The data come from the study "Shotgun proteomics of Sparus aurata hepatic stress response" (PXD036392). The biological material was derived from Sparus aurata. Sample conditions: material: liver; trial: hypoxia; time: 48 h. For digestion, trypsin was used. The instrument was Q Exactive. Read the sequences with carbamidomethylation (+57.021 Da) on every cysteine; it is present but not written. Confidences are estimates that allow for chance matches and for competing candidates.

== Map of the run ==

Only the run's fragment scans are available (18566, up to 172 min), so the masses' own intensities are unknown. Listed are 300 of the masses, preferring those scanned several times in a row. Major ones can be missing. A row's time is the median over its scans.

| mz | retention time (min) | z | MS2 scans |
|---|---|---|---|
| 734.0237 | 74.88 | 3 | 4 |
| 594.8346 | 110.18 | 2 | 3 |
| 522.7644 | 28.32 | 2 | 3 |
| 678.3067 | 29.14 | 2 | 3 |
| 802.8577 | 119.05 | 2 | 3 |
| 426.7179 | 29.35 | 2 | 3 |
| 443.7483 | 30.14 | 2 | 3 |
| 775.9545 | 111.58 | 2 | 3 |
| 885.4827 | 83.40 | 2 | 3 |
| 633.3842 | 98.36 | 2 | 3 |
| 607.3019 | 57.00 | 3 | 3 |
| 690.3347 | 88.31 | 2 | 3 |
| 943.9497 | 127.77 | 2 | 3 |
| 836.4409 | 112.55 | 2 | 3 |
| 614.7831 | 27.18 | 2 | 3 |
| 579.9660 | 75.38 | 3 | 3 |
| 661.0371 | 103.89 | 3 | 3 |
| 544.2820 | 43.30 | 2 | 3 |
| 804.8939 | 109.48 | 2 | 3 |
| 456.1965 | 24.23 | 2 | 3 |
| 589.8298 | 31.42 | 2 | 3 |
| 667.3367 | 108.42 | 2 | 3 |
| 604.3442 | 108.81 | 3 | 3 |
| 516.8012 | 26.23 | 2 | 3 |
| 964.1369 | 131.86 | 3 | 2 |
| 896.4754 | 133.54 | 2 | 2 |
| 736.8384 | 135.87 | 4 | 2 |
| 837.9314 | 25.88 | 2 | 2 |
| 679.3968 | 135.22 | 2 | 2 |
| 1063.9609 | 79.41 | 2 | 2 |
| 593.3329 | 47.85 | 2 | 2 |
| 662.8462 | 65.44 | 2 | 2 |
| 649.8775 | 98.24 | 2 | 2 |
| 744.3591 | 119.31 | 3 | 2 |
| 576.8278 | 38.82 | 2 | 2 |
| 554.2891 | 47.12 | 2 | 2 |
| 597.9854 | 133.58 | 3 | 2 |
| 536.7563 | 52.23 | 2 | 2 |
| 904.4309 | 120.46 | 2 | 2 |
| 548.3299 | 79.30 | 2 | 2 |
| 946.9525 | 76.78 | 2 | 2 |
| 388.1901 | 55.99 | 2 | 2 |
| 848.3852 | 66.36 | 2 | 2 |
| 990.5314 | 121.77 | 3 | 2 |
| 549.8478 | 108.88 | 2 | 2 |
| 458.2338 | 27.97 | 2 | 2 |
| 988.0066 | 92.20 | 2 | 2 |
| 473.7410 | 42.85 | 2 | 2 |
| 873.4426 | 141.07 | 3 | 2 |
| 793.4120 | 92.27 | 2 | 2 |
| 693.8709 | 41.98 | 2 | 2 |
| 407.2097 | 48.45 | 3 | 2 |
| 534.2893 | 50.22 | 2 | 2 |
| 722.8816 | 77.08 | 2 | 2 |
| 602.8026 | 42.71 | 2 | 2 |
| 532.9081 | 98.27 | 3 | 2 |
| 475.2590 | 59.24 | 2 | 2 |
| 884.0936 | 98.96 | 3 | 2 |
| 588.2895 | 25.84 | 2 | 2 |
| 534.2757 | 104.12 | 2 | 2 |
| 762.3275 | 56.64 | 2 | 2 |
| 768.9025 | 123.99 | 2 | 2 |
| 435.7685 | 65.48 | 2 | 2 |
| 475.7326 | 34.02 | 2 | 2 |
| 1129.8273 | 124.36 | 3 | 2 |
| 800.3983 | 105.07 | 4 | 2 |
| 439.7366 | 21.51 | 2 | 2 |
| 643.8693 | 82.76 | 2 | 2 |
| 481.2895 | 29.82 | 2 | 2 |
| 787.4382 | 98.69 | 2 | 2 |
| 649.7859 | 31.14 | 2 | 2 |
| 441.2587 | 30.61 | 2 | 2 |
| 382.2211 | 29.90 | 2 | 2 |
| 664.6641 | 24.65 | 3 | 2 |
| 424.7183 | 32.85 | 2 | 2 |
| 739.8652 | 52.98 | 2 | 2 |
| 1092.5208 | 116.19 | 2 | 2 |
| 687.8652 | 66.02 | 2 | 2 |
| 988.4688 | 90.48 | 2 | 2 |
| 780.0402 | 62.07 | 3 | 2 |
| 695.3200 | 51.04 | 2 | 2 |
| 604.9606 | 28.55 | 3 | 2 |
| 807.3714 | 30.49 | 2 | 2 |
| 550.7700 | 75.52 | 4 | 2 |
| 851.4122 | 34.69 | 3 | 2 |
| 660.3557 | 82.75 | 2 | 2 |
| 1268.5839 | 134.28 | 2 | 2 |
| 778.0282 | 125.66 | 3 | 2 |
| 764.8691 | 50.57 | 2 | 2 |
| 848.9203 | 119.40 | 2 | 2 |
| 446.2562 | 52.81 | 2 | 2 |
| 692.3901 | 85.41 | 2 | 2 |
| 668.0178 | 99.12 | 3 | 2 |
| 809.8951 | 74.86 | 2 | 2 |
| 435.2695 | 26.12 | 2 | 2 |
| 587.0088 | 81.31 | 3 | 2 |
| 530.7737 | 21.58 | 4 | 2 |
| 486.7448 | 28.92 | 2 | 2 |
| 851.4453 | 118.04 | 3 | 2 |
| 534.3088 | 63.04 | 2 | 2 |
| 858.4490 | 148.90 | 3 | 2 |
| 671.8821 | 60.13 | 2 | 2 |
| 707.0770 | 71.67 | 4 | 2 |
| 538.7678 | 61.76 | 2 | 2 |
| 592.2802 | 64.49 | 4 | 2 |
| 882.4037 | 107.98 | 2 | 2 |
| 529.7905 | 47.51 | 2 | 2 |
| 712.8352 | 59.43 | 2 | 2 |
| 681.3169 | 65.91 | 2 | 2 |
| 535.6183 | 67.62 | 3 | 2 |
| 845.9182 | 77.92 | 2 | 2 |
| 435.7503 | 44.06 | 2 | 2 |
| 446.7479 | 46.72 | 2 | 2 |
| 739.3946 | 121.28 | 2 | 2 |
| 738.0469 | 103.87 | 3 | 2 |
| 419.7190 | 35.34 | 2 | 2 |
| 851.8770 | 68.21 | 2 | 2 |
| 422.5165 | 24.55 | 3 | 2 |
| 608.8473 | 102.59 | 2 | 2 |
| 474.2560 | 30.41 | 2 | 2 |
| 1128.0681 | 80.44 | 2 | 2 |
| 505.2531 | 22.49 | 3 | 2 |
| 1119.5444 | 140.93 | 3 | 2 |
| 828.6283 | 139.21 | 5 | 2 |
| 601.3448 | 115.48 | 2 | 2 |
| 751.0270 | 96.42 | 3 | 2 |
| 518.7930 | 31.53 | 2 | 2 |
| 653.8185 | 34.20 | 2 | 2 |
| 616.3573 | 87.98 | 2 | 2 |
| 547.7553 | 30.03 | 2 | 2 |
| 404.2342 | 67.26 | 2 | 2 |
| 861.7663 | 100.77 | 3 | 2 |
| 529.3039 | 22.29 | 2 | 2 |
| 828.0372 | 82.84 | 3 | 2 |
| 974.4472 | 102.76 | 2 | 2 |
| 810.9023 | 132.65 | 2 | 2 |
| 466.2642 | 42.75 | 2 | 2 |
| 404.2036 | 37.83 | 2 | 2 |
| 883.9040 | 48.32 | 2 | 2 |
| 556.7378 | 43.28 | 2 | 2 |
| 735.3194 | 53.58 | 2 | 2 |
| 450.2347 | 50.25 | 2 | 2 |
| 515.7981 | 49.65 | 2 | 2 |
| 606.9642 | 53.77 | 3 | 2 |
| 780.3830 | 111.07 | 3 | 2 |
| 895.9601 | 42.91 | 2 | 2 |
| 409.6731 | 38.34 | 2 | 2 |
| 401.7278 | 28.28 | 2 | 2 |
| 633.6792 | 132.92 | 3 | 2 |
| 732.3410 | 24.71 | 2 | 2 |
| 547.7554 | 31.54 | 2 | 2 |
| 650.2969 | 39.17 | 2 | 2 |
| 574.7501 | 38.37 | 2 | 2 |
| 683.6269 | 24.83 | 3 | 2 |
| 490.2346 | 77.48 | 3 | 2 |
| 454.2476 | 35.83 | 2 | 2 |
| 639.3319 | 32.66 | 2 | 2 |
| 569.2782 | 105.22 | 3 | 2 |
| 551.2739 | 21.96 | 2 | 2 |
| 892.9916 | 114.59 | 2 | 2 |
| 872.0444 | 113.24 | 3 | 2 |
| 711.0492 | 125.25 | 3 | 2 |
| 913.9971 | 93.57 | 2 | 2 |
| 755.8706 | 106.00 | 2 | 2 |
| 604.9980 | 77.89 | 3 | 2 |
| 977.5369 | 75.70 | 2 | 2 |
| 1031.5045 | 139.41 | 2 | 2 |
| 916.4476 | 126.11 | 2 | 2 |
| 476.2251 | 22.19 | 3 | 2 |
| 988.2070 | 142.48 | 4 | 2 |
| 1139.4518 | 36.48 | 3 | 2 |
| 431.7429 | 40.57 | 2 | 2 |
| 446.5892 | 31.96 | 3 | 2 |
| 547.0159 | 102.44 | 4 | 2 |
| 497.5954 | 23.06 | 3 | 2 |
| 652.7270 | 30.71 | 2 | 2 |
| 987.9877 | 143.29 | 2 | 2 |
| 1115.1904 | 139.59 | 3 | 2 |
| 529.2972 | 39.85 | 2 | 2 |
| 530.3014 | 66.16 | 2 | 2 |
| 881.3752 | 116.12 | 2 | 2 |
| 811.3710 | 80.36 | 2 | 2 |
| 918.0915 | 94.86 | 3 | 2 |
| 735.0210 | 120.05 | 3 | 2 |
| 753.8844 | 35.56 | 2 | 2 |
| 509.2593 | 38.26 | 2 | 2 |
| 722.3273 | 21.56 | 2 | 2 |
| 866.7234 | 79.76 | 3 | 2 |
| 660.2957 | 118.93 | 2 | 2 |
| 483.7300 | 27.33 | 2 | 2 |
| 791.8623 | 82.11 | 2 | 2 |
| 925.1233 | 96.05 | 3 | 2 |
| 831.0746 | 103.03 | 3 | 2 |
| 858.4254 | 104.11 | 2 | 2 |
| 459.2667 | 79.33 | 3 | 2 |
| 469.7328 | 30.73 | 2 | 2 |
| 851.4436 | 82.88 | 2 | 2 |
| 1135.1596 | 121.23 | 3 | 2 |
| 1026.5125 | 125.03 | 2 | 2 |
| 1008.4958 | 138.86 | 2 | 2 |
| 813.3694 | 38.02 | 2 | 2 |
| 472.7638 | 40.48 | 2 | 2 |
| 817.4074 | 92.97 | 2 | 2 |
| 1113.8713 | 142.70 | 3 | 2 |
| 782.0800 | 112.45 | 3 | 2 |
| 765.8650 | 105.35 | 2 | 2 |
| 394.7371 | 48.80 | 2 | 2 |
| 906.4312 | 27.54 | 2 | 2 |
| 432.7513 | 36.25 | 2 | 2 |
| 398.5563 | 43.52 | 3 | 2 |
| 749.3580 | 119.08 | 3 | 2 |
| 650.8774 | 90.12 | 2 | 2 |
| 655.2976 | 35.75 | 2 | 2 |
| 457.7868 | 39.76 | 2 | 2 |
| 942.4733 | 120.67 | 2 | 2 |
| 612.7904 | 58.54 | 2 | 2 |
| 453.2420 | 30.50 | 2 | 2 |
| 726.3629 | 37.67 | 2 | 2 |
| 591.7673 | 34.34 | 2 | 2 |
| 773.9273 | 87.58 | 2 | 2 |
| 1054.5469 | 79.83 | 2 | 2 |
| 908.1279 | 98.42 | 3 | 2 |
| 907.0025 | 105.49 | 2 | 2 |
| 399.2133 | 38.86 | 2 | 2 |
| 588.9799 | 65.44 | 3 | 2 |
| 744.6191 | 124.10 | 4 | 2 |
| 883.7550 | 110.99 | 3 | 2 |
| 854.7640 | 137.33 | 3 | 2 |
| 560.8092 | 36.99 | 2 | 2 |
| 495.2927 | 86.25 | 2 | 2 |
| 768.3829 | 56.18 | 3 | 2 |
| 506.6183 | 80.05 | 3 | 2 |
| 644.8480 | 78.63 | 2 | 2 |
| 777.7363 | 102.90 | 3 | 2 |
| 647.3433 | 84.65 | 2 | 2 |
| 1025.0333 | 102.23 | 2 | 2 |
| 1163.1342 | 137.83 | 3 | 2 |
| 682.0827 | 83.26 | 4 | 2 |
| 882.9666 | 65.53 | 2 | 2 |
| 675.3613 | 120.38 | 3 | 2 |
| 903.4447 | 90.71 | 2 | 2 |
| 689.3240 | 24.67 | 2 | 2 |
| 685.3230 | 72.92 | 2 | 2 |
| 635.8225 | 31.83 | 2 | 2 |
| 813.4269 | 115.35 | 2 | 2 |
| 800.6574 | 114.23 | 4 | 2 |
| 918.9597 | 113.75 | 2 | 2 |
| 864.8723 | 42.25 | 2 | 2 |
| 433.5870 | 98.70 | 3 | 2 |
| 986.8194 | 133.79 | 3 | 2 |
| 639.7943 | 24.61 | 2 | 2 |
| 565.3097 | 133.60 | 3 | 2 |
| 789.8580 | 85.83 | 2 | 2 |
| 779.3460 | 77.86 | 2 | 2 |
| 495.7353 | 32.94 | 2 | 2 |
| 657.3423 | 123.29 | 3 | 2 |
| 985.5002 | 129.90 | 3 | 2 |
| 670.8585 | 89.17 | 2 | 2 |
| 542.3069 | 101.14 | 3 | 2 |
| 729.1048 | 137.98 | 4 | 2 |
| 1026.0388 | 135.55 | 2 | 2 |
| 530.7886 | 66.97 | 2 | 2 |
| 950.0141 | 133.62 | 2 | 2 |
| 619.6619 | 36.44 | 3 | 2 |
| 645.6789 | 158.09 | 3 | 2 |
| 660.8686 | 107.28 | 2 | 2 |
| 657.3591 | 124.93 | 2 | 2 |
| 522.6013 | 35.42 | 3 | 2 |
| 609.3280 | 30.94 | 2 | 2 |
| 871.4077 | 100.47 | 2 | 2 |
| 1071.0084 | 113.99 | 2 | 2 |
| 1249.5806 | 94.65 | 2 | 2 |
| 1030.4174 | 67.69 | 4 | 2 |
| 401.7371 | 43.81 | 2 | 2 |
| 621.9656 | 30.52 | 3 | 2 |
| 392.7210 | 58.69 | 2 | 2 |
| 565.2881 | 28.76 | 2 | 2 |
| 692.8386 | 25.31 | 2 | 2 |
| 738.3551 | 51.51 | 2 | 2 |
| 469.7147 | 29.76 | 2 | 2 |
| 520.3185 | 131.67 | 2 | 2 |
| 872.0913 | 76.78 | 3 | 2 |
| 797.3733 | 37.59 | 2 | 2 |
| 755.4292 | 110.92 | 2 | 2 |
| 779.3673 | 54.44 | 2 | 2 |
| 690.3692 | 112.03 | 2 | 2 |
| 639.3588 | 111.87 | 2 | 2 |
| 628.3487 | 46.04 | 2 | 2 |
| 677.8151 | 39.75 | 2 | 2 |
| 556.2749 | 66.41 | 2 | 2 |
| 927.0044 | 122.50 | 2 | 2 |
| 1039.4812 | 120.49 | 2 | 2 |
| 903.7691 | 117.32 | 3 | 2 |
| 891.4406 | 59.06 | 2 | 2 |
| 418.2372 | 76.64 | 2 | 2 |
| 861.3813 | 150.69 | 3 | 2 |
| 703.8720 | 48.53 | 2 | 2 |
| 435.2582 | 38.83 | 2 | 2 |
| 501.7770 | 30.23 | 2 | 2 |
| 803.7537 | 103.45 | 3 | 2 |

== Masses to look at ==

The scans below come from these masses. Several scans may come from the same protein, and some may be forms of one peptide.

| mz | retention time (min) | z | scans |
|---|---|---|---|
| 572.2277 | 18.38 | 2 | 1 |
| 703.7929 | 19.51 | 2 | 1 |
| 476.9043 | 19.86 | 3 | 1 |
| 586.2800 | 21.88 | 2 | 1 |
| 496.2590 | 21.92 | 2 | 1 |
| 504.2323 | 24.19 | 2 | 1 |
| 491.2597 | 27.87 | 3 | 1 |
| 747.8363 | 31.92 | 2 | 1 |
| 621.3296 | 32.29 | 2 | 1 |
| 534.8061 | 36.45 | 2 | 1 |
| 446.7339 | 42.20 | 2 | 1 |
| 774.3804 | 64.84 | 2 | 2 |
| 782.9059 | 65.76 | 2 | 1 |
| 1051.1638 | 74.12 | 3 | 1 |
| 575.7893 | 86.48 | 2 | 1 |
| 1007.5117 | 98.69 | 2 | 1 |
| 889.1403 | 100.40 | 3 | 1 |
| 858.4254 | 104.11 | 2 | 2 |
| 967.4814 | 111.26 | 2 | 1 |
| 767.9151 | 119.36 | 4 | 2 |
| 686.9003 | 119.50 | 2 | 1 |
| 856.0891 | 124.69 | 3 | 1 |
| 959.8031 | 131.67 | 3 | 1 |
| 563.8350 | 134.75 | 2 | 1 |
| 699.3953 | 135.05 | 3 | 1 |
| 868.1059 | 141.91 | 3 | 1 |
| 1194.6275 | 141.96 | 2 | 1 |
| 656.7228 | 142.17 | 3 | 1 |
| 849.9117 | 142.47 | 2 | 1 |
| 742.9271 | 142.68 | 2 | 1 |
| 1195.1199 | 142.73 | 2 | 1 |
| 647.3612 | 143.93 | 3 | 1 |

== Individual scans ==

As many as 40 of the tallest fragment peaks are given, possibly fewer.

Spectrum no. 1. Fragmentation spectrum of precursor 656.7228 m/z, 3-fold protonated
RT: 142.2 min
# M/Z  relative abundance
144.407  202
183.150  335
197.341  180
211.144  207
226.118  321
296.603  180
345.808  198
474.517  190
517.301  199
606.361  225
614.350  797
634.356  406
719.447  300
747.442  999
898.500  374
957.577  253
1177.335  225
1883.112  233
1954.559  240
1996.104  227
Likeliest peptide: LPPGPTALPLIGNLPQLEK (good, 90%)
Annotation: 183.15 = a2; 211.14 = b2; 226.12 = internal PQ; 517.30 = y4; 606.36 = a7; 614.35 = y5; 634.36 = b7; 719.45 = a8; 747.44 = b8; 898.50 = y8; 957.58 = b10

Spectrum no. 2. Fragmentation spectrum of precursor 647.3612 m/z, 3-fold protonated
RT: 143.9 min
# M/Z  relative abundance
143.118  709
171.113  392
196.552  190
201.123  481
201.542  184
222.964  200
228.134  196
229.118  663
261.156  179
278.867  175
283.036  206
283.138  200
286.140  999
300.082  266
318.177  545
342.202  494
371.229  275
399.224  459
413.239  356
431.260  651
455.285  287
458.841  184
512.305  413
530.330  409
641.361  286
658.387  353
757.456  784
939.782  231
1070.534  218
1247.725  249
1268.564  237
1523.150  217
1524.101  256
Likeliest peptide: AVDLLLDSDQIVQVLGNK (firm, 99%)
Annotation: 143.12 = a2; 171.11 = b2; 201.12 = internal DL-CO; 228.13 = internal VQ; 229.12 = internal DL; 261.16 = y2; 286.14 = b3; 318.18 = y3; 342.20 = internal DLL; 371.23 = a4; 399.22 = b4; 431.26 = y4; 455.29 = internal DLLL; 512.31 = b5; 530.33 = y5; 641.36 = prec-H2O+++; 658.39 = y6; 757.46 = y7; 1070.53 = b10

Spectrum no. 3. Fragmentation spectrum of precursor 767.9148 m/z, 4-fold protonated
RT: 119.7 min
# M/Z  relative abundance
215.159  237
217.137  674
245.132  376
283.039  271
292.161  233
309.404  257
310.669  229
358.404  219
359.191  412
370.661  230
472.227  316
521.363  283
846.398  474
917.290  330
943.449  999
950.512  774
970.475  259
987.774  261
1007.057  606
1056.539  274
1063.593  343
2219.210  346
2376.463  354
Likeliest peptide: LMANPNHLSTLVNRPALGILPPENFPDK (tentative, 60%) / anything else (tentative, 40%)
Annotation: 217.14 = a2; 245.13 = b2; 359.19 = y3; 472.23 = y8++; 846.40 = y7; 943.45 = y8; 950.51 = b18++; 1007.06 = b19++; 1056.54 = y9; 1063.59 = b20++

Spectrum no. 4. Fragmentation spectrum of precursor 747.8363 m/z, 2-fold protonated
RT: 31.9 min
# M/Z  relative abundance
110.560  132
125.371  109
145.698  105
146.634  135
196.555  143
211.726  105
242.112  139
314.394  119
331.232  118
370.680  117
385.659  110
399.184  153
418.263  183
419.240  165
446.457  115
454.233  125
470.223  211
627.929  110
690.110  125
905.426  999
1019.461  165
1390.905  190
Likeliest peptide: GTTESNPQTCPFR (good, 90%)
Annotation: 242.11 = b3-H2O; 419.24 = y3; 905.43 = y7; 1019.46 = y8

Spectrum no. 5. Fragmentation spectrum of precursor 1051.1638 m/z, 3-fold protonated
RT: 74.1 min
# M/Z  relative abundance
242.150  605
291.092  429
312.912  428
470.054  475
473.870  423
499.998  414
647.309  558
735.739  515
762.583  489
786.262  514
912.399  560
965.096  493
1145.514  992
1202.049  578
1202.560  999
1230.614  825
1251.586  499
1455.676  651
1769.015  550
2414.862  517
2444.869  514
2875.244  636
Likeliest peptide: LQSYGTVLTEHVSSTELSDRGEDASAAGDR (tentative, 60%) / anything else (tentative, 40%)
Annotation: 242.15 = b2; 647.31 = y7; 912.40 = y18++; 1145.51 = y22++; 1202.05 = y23++; 1202.56 = y23++ isotope; 1251.59 = y24++; 1455.68 = y28++

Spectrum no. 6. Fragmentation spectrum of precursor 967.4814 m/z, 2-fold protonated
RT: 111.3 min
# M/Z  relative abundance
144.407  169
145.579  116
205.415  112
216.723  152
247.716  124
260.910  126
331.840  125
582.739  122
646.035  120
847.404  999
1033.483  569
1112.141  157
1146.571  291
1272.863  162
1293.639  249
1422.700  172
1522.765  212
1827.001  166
Likeliest peptide: KDPATGAFLWPGFGENAR (good, 90%)
Annotation: 847.40 = y8; 1033.48 = y9; 1146.57 = y10; 1293.64 = y11; 1522.77 = y14

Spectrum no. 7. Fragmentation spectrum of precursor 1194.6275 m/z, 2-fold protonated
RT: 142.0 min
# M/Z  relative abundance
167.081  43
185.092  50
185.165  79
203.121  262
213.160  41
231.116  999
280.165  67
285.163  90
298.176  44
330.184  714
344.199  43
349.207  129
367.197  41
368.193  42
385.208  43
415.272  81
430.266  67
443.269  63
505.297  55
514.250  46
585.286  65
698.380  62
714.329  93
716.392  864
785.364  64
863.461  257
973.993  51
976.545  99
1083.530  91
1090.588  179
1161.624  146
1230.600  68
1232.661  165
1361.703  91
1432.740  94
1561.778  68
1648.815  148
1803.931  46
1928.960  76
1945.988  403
Likeliest peptide: VMVIPSLSEAEAANLFPNGVTTK (firm, 99%)
Annotation: 167.08 = internal PS-H2O; 185.09 = internal PS; 185.17 = internal VI-CO; 203.12 = a2; 213.16 = internal VI; 231.12 = b2; 280.17 = internal IPS-H2O; 298.18 = internal IPS; 330.18 = b3; 344.20 = internal MVI; 349.21 = y3; 368.19 = internal PNGV; 385.21 = internal PSLS; 415.27 = a4; 430.27 = y4-H2O; 443.27 = b4; 505.30 = y5; 514.25 = internal PSLSE; 585.29 = internal PSLSEA; 698.38 = y7-H2O; 716.39 = y7; 863.46 = y8; 976.55 = y9; 1090.59 = y10; 1161.62 = y11; 1232.66 = y12; 1361.70 = y13; 1432.74 = y14; 1561.78 = y15; 1648.82 = y16; 1928.96 = y19-NH3; 1945.99 = y19

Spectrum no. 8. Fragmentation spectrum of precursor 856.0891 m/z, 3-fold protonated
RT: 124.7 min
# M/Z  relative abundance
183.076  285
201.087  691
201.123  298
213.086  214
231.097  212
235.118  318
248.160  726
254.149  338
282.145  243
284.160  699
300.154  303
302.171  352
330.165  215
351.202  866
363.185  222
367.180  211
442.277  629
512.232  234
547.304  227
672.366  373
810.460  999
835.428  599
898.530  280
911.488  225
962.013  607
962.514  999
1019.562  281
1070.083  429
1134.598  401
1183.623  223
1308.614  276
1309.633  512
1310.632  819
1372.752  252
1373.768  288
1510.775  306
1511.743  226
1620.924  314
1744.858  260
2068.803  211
Likeliest peptide: (-17.03)-QPGIGGEVTPHQDATFLYTEPLGR (tentative, 60%) / anything else (tentative, 40%)
Annotation: 442.28 = y4; 672.37 = y6; 835.43 = y7; 1744.86 = y15

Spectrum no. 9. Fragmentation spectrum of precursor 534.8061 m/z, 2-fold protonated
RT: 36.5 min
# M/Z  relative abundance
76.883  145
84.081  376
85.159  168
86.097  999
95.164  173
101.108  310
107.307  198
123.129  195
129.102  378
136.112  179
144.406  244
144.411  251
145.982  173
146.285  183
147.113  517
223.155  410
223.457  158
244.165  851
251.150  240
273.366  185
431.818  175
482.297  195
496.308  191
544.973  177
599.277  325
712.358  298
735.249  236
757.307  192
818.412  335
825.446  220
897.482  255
Likeliest peptide: DRPTELIPK (firm, 98%)
Annotation: 84.08 = immonium K-NH3; 86.10 = immonium L/I; 101.11 = immonium K; 129.10 = y1-H2O; 147.11 = y1; 244.17 = y2; 599.28 = b5; 712.36 = b6; 825.45 = b7

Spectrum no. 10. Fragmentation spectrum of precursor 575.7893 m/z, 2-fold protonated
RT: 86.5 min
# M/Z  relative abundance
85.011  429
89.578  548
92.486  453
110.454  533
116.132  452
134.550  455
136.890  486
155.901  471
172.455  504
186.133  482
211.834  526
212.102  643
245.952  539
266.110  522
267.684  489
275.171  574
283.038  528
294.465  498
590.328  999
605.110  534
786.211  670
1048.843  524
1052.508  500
Likeliest peptide: NPAFMPFAAGK (good, 90%)
Annotation: 212.10 = b2; 266.11 = b3-NH3; 275.17 = y3; 590.33 = y6

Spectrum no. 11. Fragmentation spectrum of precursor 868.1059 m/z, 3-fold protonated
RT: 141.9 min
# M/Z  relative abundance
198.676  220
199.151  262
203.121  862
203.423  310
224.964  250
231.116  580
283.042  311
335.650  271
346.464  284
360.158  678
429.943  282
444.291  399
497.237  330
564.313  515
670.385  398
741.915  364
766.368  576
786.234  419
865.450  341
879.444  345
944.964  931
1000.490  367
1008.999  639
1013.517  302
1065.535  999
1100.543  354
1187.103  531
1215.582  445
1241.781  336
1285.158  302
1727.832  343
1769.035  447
Likeliest peptide: VMELLQMCDVVRDETLPELGVR (good, 90%)
Annotation: 203.12 = a2; 231.12 = b2; 360.16 = b3; 444.29 = y4; 670.39 = y6; 741.92 = y13++; 879.44 = y15++; 944.96 = y16++; 1009.00 = y17++; 1065.54 = y18++

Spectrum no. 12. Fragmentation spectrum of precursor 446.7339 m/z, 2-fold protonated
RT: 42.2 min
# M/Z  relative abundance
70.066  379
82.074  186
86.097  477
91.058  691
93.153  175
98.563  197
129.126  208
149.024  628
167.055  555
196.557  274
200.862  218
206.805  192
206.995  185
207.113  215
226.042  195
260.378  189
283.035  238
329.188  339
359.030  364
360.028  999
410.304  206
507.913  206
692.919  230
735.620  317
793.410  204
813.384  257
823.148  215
Likeliest peptide: not identified

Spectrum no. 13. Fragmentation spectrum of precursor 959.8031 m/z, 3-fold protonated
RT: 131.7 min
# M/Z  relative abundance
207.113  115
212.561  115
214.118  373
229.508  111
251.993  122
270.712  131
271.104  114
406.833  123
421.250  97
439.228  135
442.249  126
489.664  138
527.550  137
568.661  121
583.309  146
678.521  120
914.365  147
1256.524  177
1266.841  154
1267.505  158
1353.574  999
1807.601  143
Likeliest peptide: VNIPDSGILTINSSLPVNECAEDYTR (tentative, 60%) / anything else (tentative, 40%)
Annotation: 214.12 = b2; 439.23 = y3; 583.31 = internal PDSGIL; 914.37 = y7; 1256.52 = y10; 1353.57 = y11

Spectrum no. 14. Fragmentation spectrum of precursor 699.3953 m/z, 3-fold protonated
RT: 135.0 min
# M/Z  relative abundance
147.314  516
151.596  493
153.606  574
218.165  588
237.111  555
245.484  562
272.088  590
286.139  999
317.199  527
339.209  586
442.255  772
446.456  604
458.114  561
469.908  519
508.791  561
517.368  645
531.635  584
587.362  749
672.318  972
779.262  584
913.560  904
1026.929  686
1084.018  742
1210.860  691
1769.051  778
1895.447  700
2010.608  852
Compared with scan 2, this peptide measures about 156.10 Da heavier. Shared peaks include that scan's b3. Shifted by that mass: that scan's y4 to 587.36 (y5 here), y7 to 913.56 (y8 here).
Likeliest peptide: AVDLLLDSDQIVQVLGNKR (tentative, 60%) / anything else (tentative, 40%)
Annotation: 286.14 = b3; 587.36 = y5; 913.56 = y8

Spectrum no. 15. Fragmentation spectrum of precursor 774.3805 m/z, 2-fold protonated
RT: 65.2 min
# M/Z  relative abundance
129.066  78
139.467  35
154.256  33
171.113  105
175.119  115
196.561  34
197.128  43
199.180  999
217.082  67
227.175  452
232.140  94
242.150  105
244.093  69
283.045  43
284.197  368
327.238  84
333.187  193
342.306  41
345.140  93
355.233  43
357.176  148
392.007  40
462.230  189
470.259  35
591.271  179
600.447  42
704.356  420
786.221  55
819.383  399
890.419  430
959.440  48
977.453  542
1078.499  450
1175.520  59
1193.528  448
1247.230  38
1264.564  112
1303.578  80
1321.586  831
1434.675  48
Likeliest peptide: ILGADTSADLEETGR (firm, 99%)
Annotation: 129.07 = internal GA; 171.11 = internal LG; 175.12 = y1; 199.18 = a2; 217.08 = internal DT; 227.18 = b2; 232.14 = y2; 242.15 = internal LGA; 244.09 = internal GAD; 284.20 = b3; 327.24 = a4; 333.19 = y3; 345.14 = internal GADT; 355.23 = b4; 357.18 = internal LGAD; 462.23 = y4; 470.26 = b5; 591.27 = y5; 704.36 = y6; 819.38 = y7; 890.42 = y8; 959.44 = y9-H2O; 977.45 = y9; 1078.50 = y10; 1175.52 = y11-H2O; 1193.53 = y11; 1264.56 = y12; 1303.58 = y13-H2O; 1321.59 = y13; 1434.68 = y14

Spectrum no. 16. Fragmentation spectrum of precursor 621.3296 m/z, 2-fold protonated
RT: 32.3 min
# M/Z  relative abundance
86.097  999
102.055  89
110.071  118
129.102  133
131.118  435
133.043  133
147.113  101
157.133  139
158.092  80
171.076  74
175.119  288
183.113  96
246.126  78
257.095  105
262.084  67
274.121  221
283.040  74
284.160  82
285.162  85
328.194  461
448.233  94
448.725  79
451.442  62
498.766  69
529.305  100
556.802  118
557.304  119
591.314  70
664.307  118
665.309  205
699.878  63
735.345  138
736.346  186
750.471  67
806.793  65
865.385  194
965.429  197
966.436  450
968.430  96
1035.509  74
Likeliest peptide: no reliable match

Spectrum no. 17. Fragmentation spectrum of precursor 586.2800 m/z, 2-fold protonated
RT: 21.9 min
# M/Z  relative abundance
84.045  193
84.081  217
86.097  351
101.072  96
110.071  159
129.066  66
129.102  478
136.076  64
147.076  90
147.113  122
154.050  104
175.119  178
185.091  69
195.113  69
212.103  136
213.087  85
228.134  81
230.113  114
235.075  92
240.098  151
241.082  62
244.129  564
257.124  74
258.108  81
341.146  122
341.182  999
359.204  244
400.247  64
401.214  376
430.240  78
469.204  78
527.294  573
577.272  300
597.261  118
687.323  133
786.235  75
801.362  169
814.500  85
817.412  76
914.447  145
Likeliest peptide: QELNCPAPSR (firm, 99%)
Annotation: 84.05 = immonium E-H2O; 86.10 = immonium L/I; 101.07 = a1; 175.12 = y1; 230.11 = a2; 240.10 = b2-H2O; 241.08 = b2-NH3; 258.11 = b2; 359.20 = y3; 430.24 = y4; 527.29 = y5; 577.27 = prec-H2O++; 687.32 = y6; 801.36 = y7; 914.45 = y8

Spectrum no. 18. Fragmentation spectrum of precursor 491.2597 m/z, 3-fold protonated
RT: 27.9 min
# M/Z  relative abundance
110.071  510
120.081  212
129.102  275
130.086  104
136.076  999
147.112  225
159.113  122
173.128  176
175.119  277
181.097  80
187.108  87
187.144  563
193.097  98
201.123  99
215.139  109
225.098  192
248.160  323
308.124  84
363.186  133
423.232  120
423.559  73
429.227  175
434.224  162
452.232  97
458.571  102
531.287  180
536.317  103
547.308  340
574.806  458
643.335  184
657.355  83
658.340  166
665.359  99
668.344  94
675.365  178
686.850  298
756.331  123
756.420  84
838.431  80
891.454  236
Likeliest peptide: VSHTRPEEITFR (firm, 99%)
Annotation: 110.07 = immonium H; 120.08 = immonium F; 159.11 = a2; 175.12 = y1; 187.11 = b2; 423.23 = y3; 429.23 = y10+++; 536.32 = y4; 574.81 = y9++; 643.34 = y10++; 665.36 = y5; 686.85 = y11++; 891.45 = y7
Looks chimeric with: SGYQLADTK (2+, m/z 491.75): 147.11 = y1; 248.16 = y2; 308.12 = b3; 363.19 = y3; 434.22 = y4; 547.31 = y5; 675.37 = y6; 838.43 = y7

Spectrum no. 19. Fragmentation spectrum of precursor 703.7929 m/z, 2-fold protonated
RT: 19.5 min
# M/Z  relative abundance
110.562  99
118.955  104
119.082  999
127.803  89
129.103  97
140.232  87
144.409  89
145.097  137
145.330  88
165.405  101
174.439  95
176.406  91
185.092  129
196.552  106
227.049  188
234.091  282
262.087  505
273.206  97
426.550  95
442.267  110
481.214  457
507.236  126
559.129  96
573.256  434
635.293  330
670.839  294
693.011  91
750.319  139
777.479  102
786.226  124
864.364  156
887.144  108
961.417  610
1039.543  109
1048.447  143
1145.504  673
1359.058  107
Likeliest peptide: TCPSPNDQCATR (firm, 99%)
Annotation: 185.09 = internal PS; 234.09 = a2; 262.09 = b2; 481.21 = y8++; 507.24 = y4; 573.26 = y10++; 635.29 = y5; 750.32 = y6; 864.36 = y7; 961.42 = y8; 1048.45 = y9; 1145.50 = y10

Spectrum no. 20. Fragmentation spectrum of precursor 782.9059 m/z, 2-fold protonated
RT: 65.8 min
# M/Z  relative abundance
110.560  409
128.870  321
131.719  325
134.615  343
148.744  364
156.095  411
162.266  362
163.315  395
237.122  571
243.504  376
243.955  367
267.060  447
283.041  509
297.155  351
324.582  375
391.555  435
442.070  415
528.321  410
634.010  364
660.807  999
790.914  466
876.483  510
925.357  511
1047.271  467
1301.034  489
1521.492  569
Likeliest peptide: unknown

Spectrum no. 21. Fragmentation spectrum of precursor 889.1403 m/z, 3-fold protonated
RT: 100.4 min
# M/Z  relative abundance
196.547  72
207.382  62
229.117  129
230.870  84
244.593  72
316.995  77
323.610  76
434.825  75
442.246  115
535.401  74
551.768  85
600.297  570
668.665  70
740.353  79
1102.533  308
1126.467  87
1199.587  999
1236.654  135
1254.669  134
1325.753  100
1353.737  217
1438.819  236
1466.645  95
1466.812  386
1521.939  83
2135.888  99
Likeliest peptide: LDVGSDVRPTLTVLPPSSEELQQGK (tentative, 60%) / anything else (tentative, 40%)
Annotation: 229.12 = b2; 551.77 = y10++; 600.30 = y11++; 1102.53 = y10; 1199.59 = y11; 1236.65 = b12-H2O; 1254.67 = b12; 1353.74 = b13; 1438.82 = a14; 1466.81 = b14

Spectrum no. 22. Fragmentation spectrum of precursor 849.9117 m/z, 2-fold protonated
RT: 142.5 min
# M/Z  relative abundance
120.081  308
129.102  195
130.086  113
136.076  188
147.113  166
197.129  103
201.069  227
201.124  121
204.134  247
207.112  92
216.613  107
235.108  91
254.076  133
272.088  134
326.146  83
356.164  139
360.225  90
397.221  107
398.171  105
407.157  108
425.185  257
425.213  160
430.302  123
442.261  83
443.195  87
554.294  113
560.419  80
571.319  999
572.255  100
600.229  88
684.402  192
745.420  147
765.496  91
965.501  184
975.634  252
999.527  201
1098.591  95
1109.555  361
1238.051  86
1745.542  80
Likeliest peptide: (-17.03)-QIMSFGSGYGGNSLLGK (firm, 99%)
Annotation: 120.08 = immonium F; 129.10 = y1-H2O; 130.09 = y1-NH3; 136.08 = immonium Y; 147.11 = y1; 197.13 = a2; 204.13 = y2; 207.11 = b2-H2O; 356.16 = b3; 425.19 = b4-H2O; 430.30 = y4; 443.20 = b4; 572.26 = b5-H2O; 745.42 = y8; 965.50 = y10; 1109.56 = y12

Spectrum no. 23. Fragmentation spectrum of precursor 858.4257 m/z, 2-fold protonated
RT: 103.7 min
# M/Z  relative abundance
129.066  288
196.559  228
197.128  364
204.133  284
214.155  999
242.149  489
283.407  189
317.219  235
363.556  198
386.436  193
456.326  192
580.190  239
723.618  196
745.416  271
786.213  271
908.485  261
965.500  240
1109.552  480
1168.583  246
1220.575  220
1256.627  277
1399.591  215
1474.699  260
Relative to scan 22, this peptide measures about 17.03 Da heavier. Shared peaks include that scan's y2, y8, y10 and y12.
Likeliest peptide: QIMSFGSGYGGNSLLGK (firm, 99%)
Annotation: 204.13 = y2; 214.16 = a2; 242.15 = b2; 317.22 = y3; 745.42 = y8; 908.49 = y9; 965.50 = y10; 1109.55 = y12; 1256.63 = y13; 1474.70 = y15

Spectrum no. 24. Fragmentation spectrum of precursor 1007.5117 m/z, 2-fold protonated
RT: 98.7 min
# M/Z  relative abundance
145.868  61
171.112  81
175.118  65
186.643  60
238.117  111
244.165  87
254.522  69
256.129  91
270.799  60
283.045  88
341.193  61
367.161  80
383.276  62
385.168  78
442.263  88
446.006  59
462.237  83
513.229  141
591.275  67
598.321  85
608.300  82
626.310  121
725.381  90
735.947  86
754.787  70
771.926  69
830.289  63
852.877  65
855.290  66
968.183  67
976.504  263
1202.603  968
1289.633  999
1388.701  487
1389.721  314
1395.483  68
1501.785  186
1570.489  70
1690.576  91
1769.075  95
Likeliest peptide: GPTEQLVSPEPEVYAIER (good, 90%)
Annotation: 175.12 = y1; 238.12 = b3-H2O; 256.13 = b3; 367.16 = b4-H2O; 385.17 = b4; 513.23 = b5; 598.32 = a6; 608.30 = b6-H2O; 626.31 = b6; 725.38 = b7; 976.50 = y8; 1202.60 = y10; 1289.63 = y11; 1388.70 = y12; 1501.79 = y13

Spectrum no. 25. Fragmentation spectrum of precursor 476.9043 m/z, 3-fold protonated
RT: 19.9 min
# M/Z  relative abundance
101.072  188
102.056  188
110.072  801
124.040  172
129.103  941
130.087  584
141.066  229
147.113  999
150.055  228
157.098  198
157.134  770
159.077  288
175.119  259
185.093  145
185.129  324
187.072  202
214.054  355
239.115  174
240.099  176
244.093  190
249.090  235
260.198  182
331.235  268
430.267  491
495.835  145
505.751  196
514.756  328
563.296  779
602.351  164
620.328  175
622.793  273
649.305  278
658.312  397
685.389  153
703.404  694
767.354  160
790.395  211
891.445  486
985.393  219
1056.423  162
Likeliest peptide: LASEHTEQSDAIK (firm, 99%)
Annotation: 101.07 = immonium Q; 102.06 = immonium E; 110.07 = immonium H; 129.10 = y1-H2O; 130.09 = y1-NH3; 141.07 = internal AS-H2O; 147.11 = y1; 157.13 = a2; 159.08 = internal AS; 185.13 = b2; 187.07 = internal DA; 239.12 = internal HT; 260.20 = y2; 331.24 = y3; 505.75 = y9-H2O++; 514.76 = y9++; 622.79 = y11++; 649.31 = y12-H2O++; 658.31 = y12++; 790.40 = y7; 891.45 = y8

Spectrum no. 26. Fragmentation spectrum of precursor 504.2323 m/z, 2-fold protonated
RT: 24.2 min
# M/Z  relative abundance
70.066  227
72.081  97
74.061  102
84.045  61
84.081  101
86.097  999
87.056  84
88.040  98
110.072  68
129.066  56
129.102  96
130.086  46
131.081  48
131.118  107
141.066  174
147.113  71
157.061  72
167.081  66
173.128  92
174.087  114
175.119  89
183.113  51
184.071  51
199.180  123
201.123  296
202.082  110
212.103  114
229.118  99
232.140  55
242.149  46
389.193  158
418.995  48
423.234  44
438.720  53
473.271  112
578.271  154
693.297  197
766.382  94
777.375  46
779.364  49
Likeliest peptide: NSLDSCVGR (firm, 99%)
Annotation: 72.08 = immonium V; 86.10 = immonium L/I; 87.06 = a1; 88.04 = immonium D; 173.13 = internal SL-CO; 174.09 = a2; 175.12 = y1; 183.11 = internal SL-H2O; 184.07 = b2-H2O; 201.12 = internal SL; 202.08 = b2; 229.12 = internal LD; 232.14 = y2; 578.27 = y5; 693.30 = y6

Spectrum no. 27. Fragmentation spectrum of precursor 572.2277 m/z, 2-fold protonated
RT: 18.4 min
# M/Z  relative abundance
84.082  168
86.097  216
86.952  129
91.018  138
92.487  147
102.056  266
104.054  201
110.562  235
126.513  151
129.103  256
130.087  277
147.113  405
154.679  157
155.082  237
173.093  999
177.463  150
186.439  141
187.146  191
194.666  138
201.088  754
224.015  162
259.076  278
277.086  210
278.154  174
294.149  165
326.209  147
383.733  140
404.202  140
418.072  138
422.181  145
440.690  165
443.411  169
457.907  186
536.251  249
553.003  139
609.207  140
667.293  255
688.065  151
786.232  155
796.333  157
Likeliest peptide: AEM(+15.99)EMNQM(+15.99)K (good, 85%) / AEM(+15.99)EM(+15.99)NQMK (speculative, 10%)
These differ only in where the modification sits.
Annotation under the best match: 84.08 = immonium K-NH3; 102.06 = immonium E; 104.05 = immonium M; 129.10 = y1-H2O; 130.09 = y1-NH3; 147.11 = y1; 173.09 = a2; 201.09 = b2; 294.15 = y2; 536.25 = y4; 667.29 = y5; 796.33 = y6

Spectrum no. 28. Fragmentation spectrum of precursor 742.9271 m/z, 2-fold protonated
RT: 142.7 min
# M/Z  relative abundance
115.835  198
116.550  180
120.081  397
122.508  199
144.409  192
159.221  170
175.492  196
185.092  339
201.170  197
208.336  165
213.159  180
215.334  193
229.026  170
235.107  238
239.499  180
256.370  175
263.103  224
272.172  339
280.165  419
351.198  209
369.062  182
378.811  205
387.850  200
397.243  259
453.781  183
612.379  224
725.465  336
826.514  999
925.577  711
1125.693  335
Likeliest peptide: DFPSLVTIQVLPR (firm, 99%)
Annotation: 120.08 = immonium F; 185.09 = internal PS; 213.16 = internal LV; 235.11 = a2; 263.10 = b2; 272.17 = y2; 397.24 = internal PSLV; 612.38 = y5; 725.47 = y6; 826.51 = y7; 925.58 = y8; 1125.69 = y10

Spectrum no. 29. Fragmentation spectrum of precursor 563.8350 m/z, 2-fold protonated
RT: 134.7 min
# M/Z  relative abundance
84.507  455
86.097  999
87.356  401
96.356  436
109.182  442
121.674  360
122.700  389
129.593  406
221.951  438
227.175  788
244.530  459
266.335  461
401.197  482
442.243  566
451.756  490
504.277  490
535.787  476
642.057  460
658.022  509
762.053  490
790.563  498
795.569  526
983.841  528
Likeliest peptide: LLLPWLESR (good, 90%)
Annotation: 86.10 = immonium L/I; 227.18 = b2; 442.24 = y7-NH3++; 504.28 = y4

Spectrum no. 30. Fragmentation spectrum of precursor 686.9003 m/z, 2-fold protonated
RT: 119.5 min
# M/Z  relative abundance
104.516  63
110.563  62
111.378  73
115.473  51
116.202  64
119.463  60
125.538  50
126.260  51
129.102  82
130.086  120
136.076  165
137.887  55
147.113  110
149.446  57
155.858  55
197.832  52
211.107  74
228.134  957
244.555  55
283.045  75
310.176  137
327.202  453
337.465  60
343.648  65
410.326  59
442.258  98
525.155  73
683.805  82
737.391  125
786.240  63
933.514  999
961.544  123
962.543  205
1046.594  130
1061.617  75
Likeliest peptide: LNVLPVSFSQLR (good, 90%)
Annotation: 211.11 = b2-NH3; 228.13 = b2; 310.18 = b3-NH3; 327.20 = b3; 737.39 = y6; 933.51 = y8; 1046.59 = y9

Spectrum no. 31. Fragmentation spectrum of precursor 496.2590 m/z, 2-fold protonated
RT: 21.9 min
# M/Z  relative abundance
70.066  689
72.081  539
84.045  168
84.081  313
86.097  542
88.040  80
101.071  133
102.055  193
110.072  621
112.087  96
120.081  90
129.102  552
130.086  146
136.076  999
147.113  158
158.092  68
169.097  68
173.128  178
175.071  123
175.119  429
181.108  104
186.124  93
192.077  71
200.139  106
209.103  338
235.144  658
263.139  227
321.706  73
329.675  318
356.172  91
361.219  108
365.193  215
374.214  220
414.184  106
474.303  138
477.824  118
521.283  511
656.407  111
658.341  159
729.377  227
Likeliest peptide: YVAHFAQR (firm, 99%)
Annotation: 72.08 = immonium V; 84.05 = immonium Q-NH3; 101.07 = immonium Q; 110.07 = immonium H; 112.09 = immonium R-NH3; 120.08 = immonium F; 136.08 = immonium Y; 158.09 = y1-NH3; 175.12 = y1; 181.11 = internal AH-CO; 209.10 = internal AH; 235.14 = a2; 263.14 = b2; 329.68 = y5++; 356.17 = internal AHF; 365.19 = y6++; 374.21 = y3; 521.28 = y4; 658.34 = y5; 729.38 = y6

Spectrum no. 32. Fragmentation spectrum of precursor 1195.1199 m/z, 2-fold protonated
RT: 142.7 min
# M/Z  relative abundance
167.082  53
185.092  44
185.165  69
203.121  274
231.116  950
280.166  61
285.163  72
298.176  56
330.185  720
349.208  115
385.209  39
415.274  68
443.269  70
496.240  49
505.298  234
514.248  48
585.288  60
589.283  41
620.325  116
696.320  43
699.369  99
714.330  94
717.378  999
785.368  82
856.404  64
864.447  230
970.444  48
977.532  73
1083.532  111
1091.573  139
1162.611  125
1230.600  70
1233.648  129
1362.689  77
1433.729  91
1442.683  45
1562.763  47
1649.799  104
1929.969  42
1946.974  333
Compared with scan 7, this peptide measures about 0.98 Da heavier. Shared peaks include that scan's b2, b3, b4, y3 and y5. Shifted by that mass: scan 7's y7 to 717.38, y8 to 864.45, y9 to 977.53, y10 to 1091.57, y11 to 1162.61.
Likeliest peptide: VMVIPSLSEAEAANLFPN(+0.98)GVTTK (firm, 99%)
Annotation: 167.08 = internal PS-H2O; 185.09 = internal PS; 203.12 = a2; 231.12 = b2; 280.17 = internal IPS-H2O; 298.18 = internal IPS; 330.19 = b3; 349.21 = y3; 385.21 = internal PSLS; 415.27 = a4; 443.27 = b4; 505.30 = y5; 514.25 = internal PSLSE; 585.29 = internal PSLSEA; 620.33 = y6; 699.37 = y7-H2O; 717.38 = y7; 864.45 = y8; 977.53 = y9; 1091.57 = y10; 1162.61 = y11; 1233.65 = y12; 1362.69 = y13; 1433.73 = y14; 1562.76 = y15; 1649.80 = y16; 1946.97 = y19

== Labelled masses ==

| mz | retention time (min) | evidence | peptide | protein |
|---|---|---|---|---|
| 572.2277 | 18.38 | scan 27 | AEM(+15.99)EMNQM(+15.99)K (site uncertain) | CPA2 |
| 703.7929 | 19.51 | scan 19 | TCPSPNDQCATR | UPAR/Ly6 domain-containing protein (A0A671XIT9) |
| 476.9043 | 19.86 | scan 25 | LASEHTEQSDAIK | SPTBN1 |
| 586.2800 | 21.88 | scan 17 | QELNCPAPSR | a variant or close relative of Complement C3-like (A0A671YQN5) |
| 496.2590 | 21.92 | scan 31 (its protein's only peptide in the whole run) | YVAHFAQR | Uncharacterized LOC115566868 (A0A671W921) (rests on one peptide) |
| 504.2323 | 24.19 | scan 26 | NSLDSCVGR | ENDOU |
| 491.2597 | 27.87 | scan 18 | VSHTRPEEITFR | Complement C3-like (A0A671YQN5) |
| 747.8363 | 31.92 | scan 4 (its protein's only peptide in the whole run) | GTTESNPQTCPFR | Retinoic acid receptor responder protein 2 (A0A671Y6D7) (rests on one peptide) |
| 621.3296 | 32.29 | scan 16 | unlabelled | - |
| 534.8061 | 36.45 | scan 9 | DRPTELIPK | ogal |
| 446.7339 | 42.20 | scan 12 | unlabelled | - |
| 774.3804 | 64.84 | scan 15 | ILGADTSADLEETGR | ATP5F1A |
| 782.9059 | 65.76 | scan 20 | unlabelled | - |
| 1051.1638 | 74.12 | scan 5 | LQSYGTVLTEHVSSTELSDRGEDASAAGDR (uncertain) | DNPH1, if the peptide is right |
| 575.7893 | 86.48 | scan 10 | NPAFMPFAAGK | Cytochrome P450, family 2, subfamily Y, polypeptide 3 (A0A671WT51) |
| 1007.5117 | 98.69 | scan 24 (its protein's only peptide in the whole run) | GPTEQLVSPEPEVYAIER | PPM1A (rests on one peptide) |
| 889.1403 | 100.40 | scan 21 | LDVGSDVRPTLTVLPPSSEELQQGK (uncertain) | Ig-like domain-containing protein (A0A671TI55), if the peptide is right |
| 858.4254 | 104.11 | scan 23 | QIMSFGSGYGGNSLLGK | phosphoenolpyruvate carboxykinase (GTP) (A0A671VLK4) |
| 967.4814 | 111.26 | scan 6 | KDPATGAFLWPGFGENAR | phosphoenolpyruvate carboxykinase (GTP) (A0A671VLK4) |
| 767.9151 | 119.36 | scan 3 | LMANPNHLSTLVNRPALGILPPENFPDK (uncertain) | ABAT, if the peptide is right |
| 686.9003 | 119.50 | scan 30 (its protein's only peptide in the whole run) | LNVLPVSFSQLR | lrrc59 (rests on one peptide) |
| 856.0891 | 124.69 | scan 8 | (-17.03)-QPGIGGEVTPHQDATFLYTEPLGR (uncertain) | PHYHD1, if the peptide is right |
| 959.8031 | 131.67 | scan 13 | VNIPDSGILTINSSLPVNECAEDYTR (uncertain) | PGLS, if the peptide is right |
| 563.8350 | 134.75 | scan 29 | LLLPWLESR | cltca |
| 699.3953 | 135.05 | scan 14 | AVDLLLDSDQIVQVLGNKR (uncertain) | PRDX5, if the peptide is right |
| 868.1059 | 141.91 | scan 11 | VMELLQMCDVVRDETLPELGVR | CARS1 |
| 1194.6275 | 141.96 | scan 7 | VMVIPSLSEAEAANLFPNGVTTK | prdx6 |
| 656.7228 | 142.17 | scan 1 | LPPGPTALPLIGNLPQLEK | Cytochrome P450, family 2, subfamily Y, polypeptide 3 (A0A671WT51) |
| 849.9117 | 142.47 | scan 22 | (-17.03)-QIMSFGSGYGGNSLLGK | phosphoenolpyruvate carboxykinase (GTP) (A0A671VLK4) |
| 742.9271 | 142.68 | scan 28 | DFPSLVTIQVLPR | ogal |
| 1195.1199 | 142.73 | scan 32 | VMVIPSLSEAEAANLFPN(+0.98)GVTTK | prdx6 |
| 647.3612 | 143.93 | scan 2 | AVDLLLDSDQIVQVLGNK | PRDX5 |

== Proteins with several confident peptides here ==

- Scans 1 and 10: 2 peptides of Cytochrome P450, family 2, subfamily Y, polypeptide 3 (LOC115575969, A0A671WT51). These scans cover residues 30-48 and 454-464 of its 522 residues.
- Scans 6, 22 and 23: 2 peptides of phosphoenolpyruvate carboxykinase (GTP) (LOC115570473, A0A671VLK4). These scans cover residues 240-256 and 520-537 of its 627 residues.
- Scans 9 and 28: 2 peptides of protein O-GlcNAcase (ogal, A0A671TJV9). These scans cover residues 257-265 and 616-628 of its 694 residues.
- Scans 17 and 18: 2 peptides of Complement C3-like (LOC115582874, A0A671YQN5) or of its close relatives.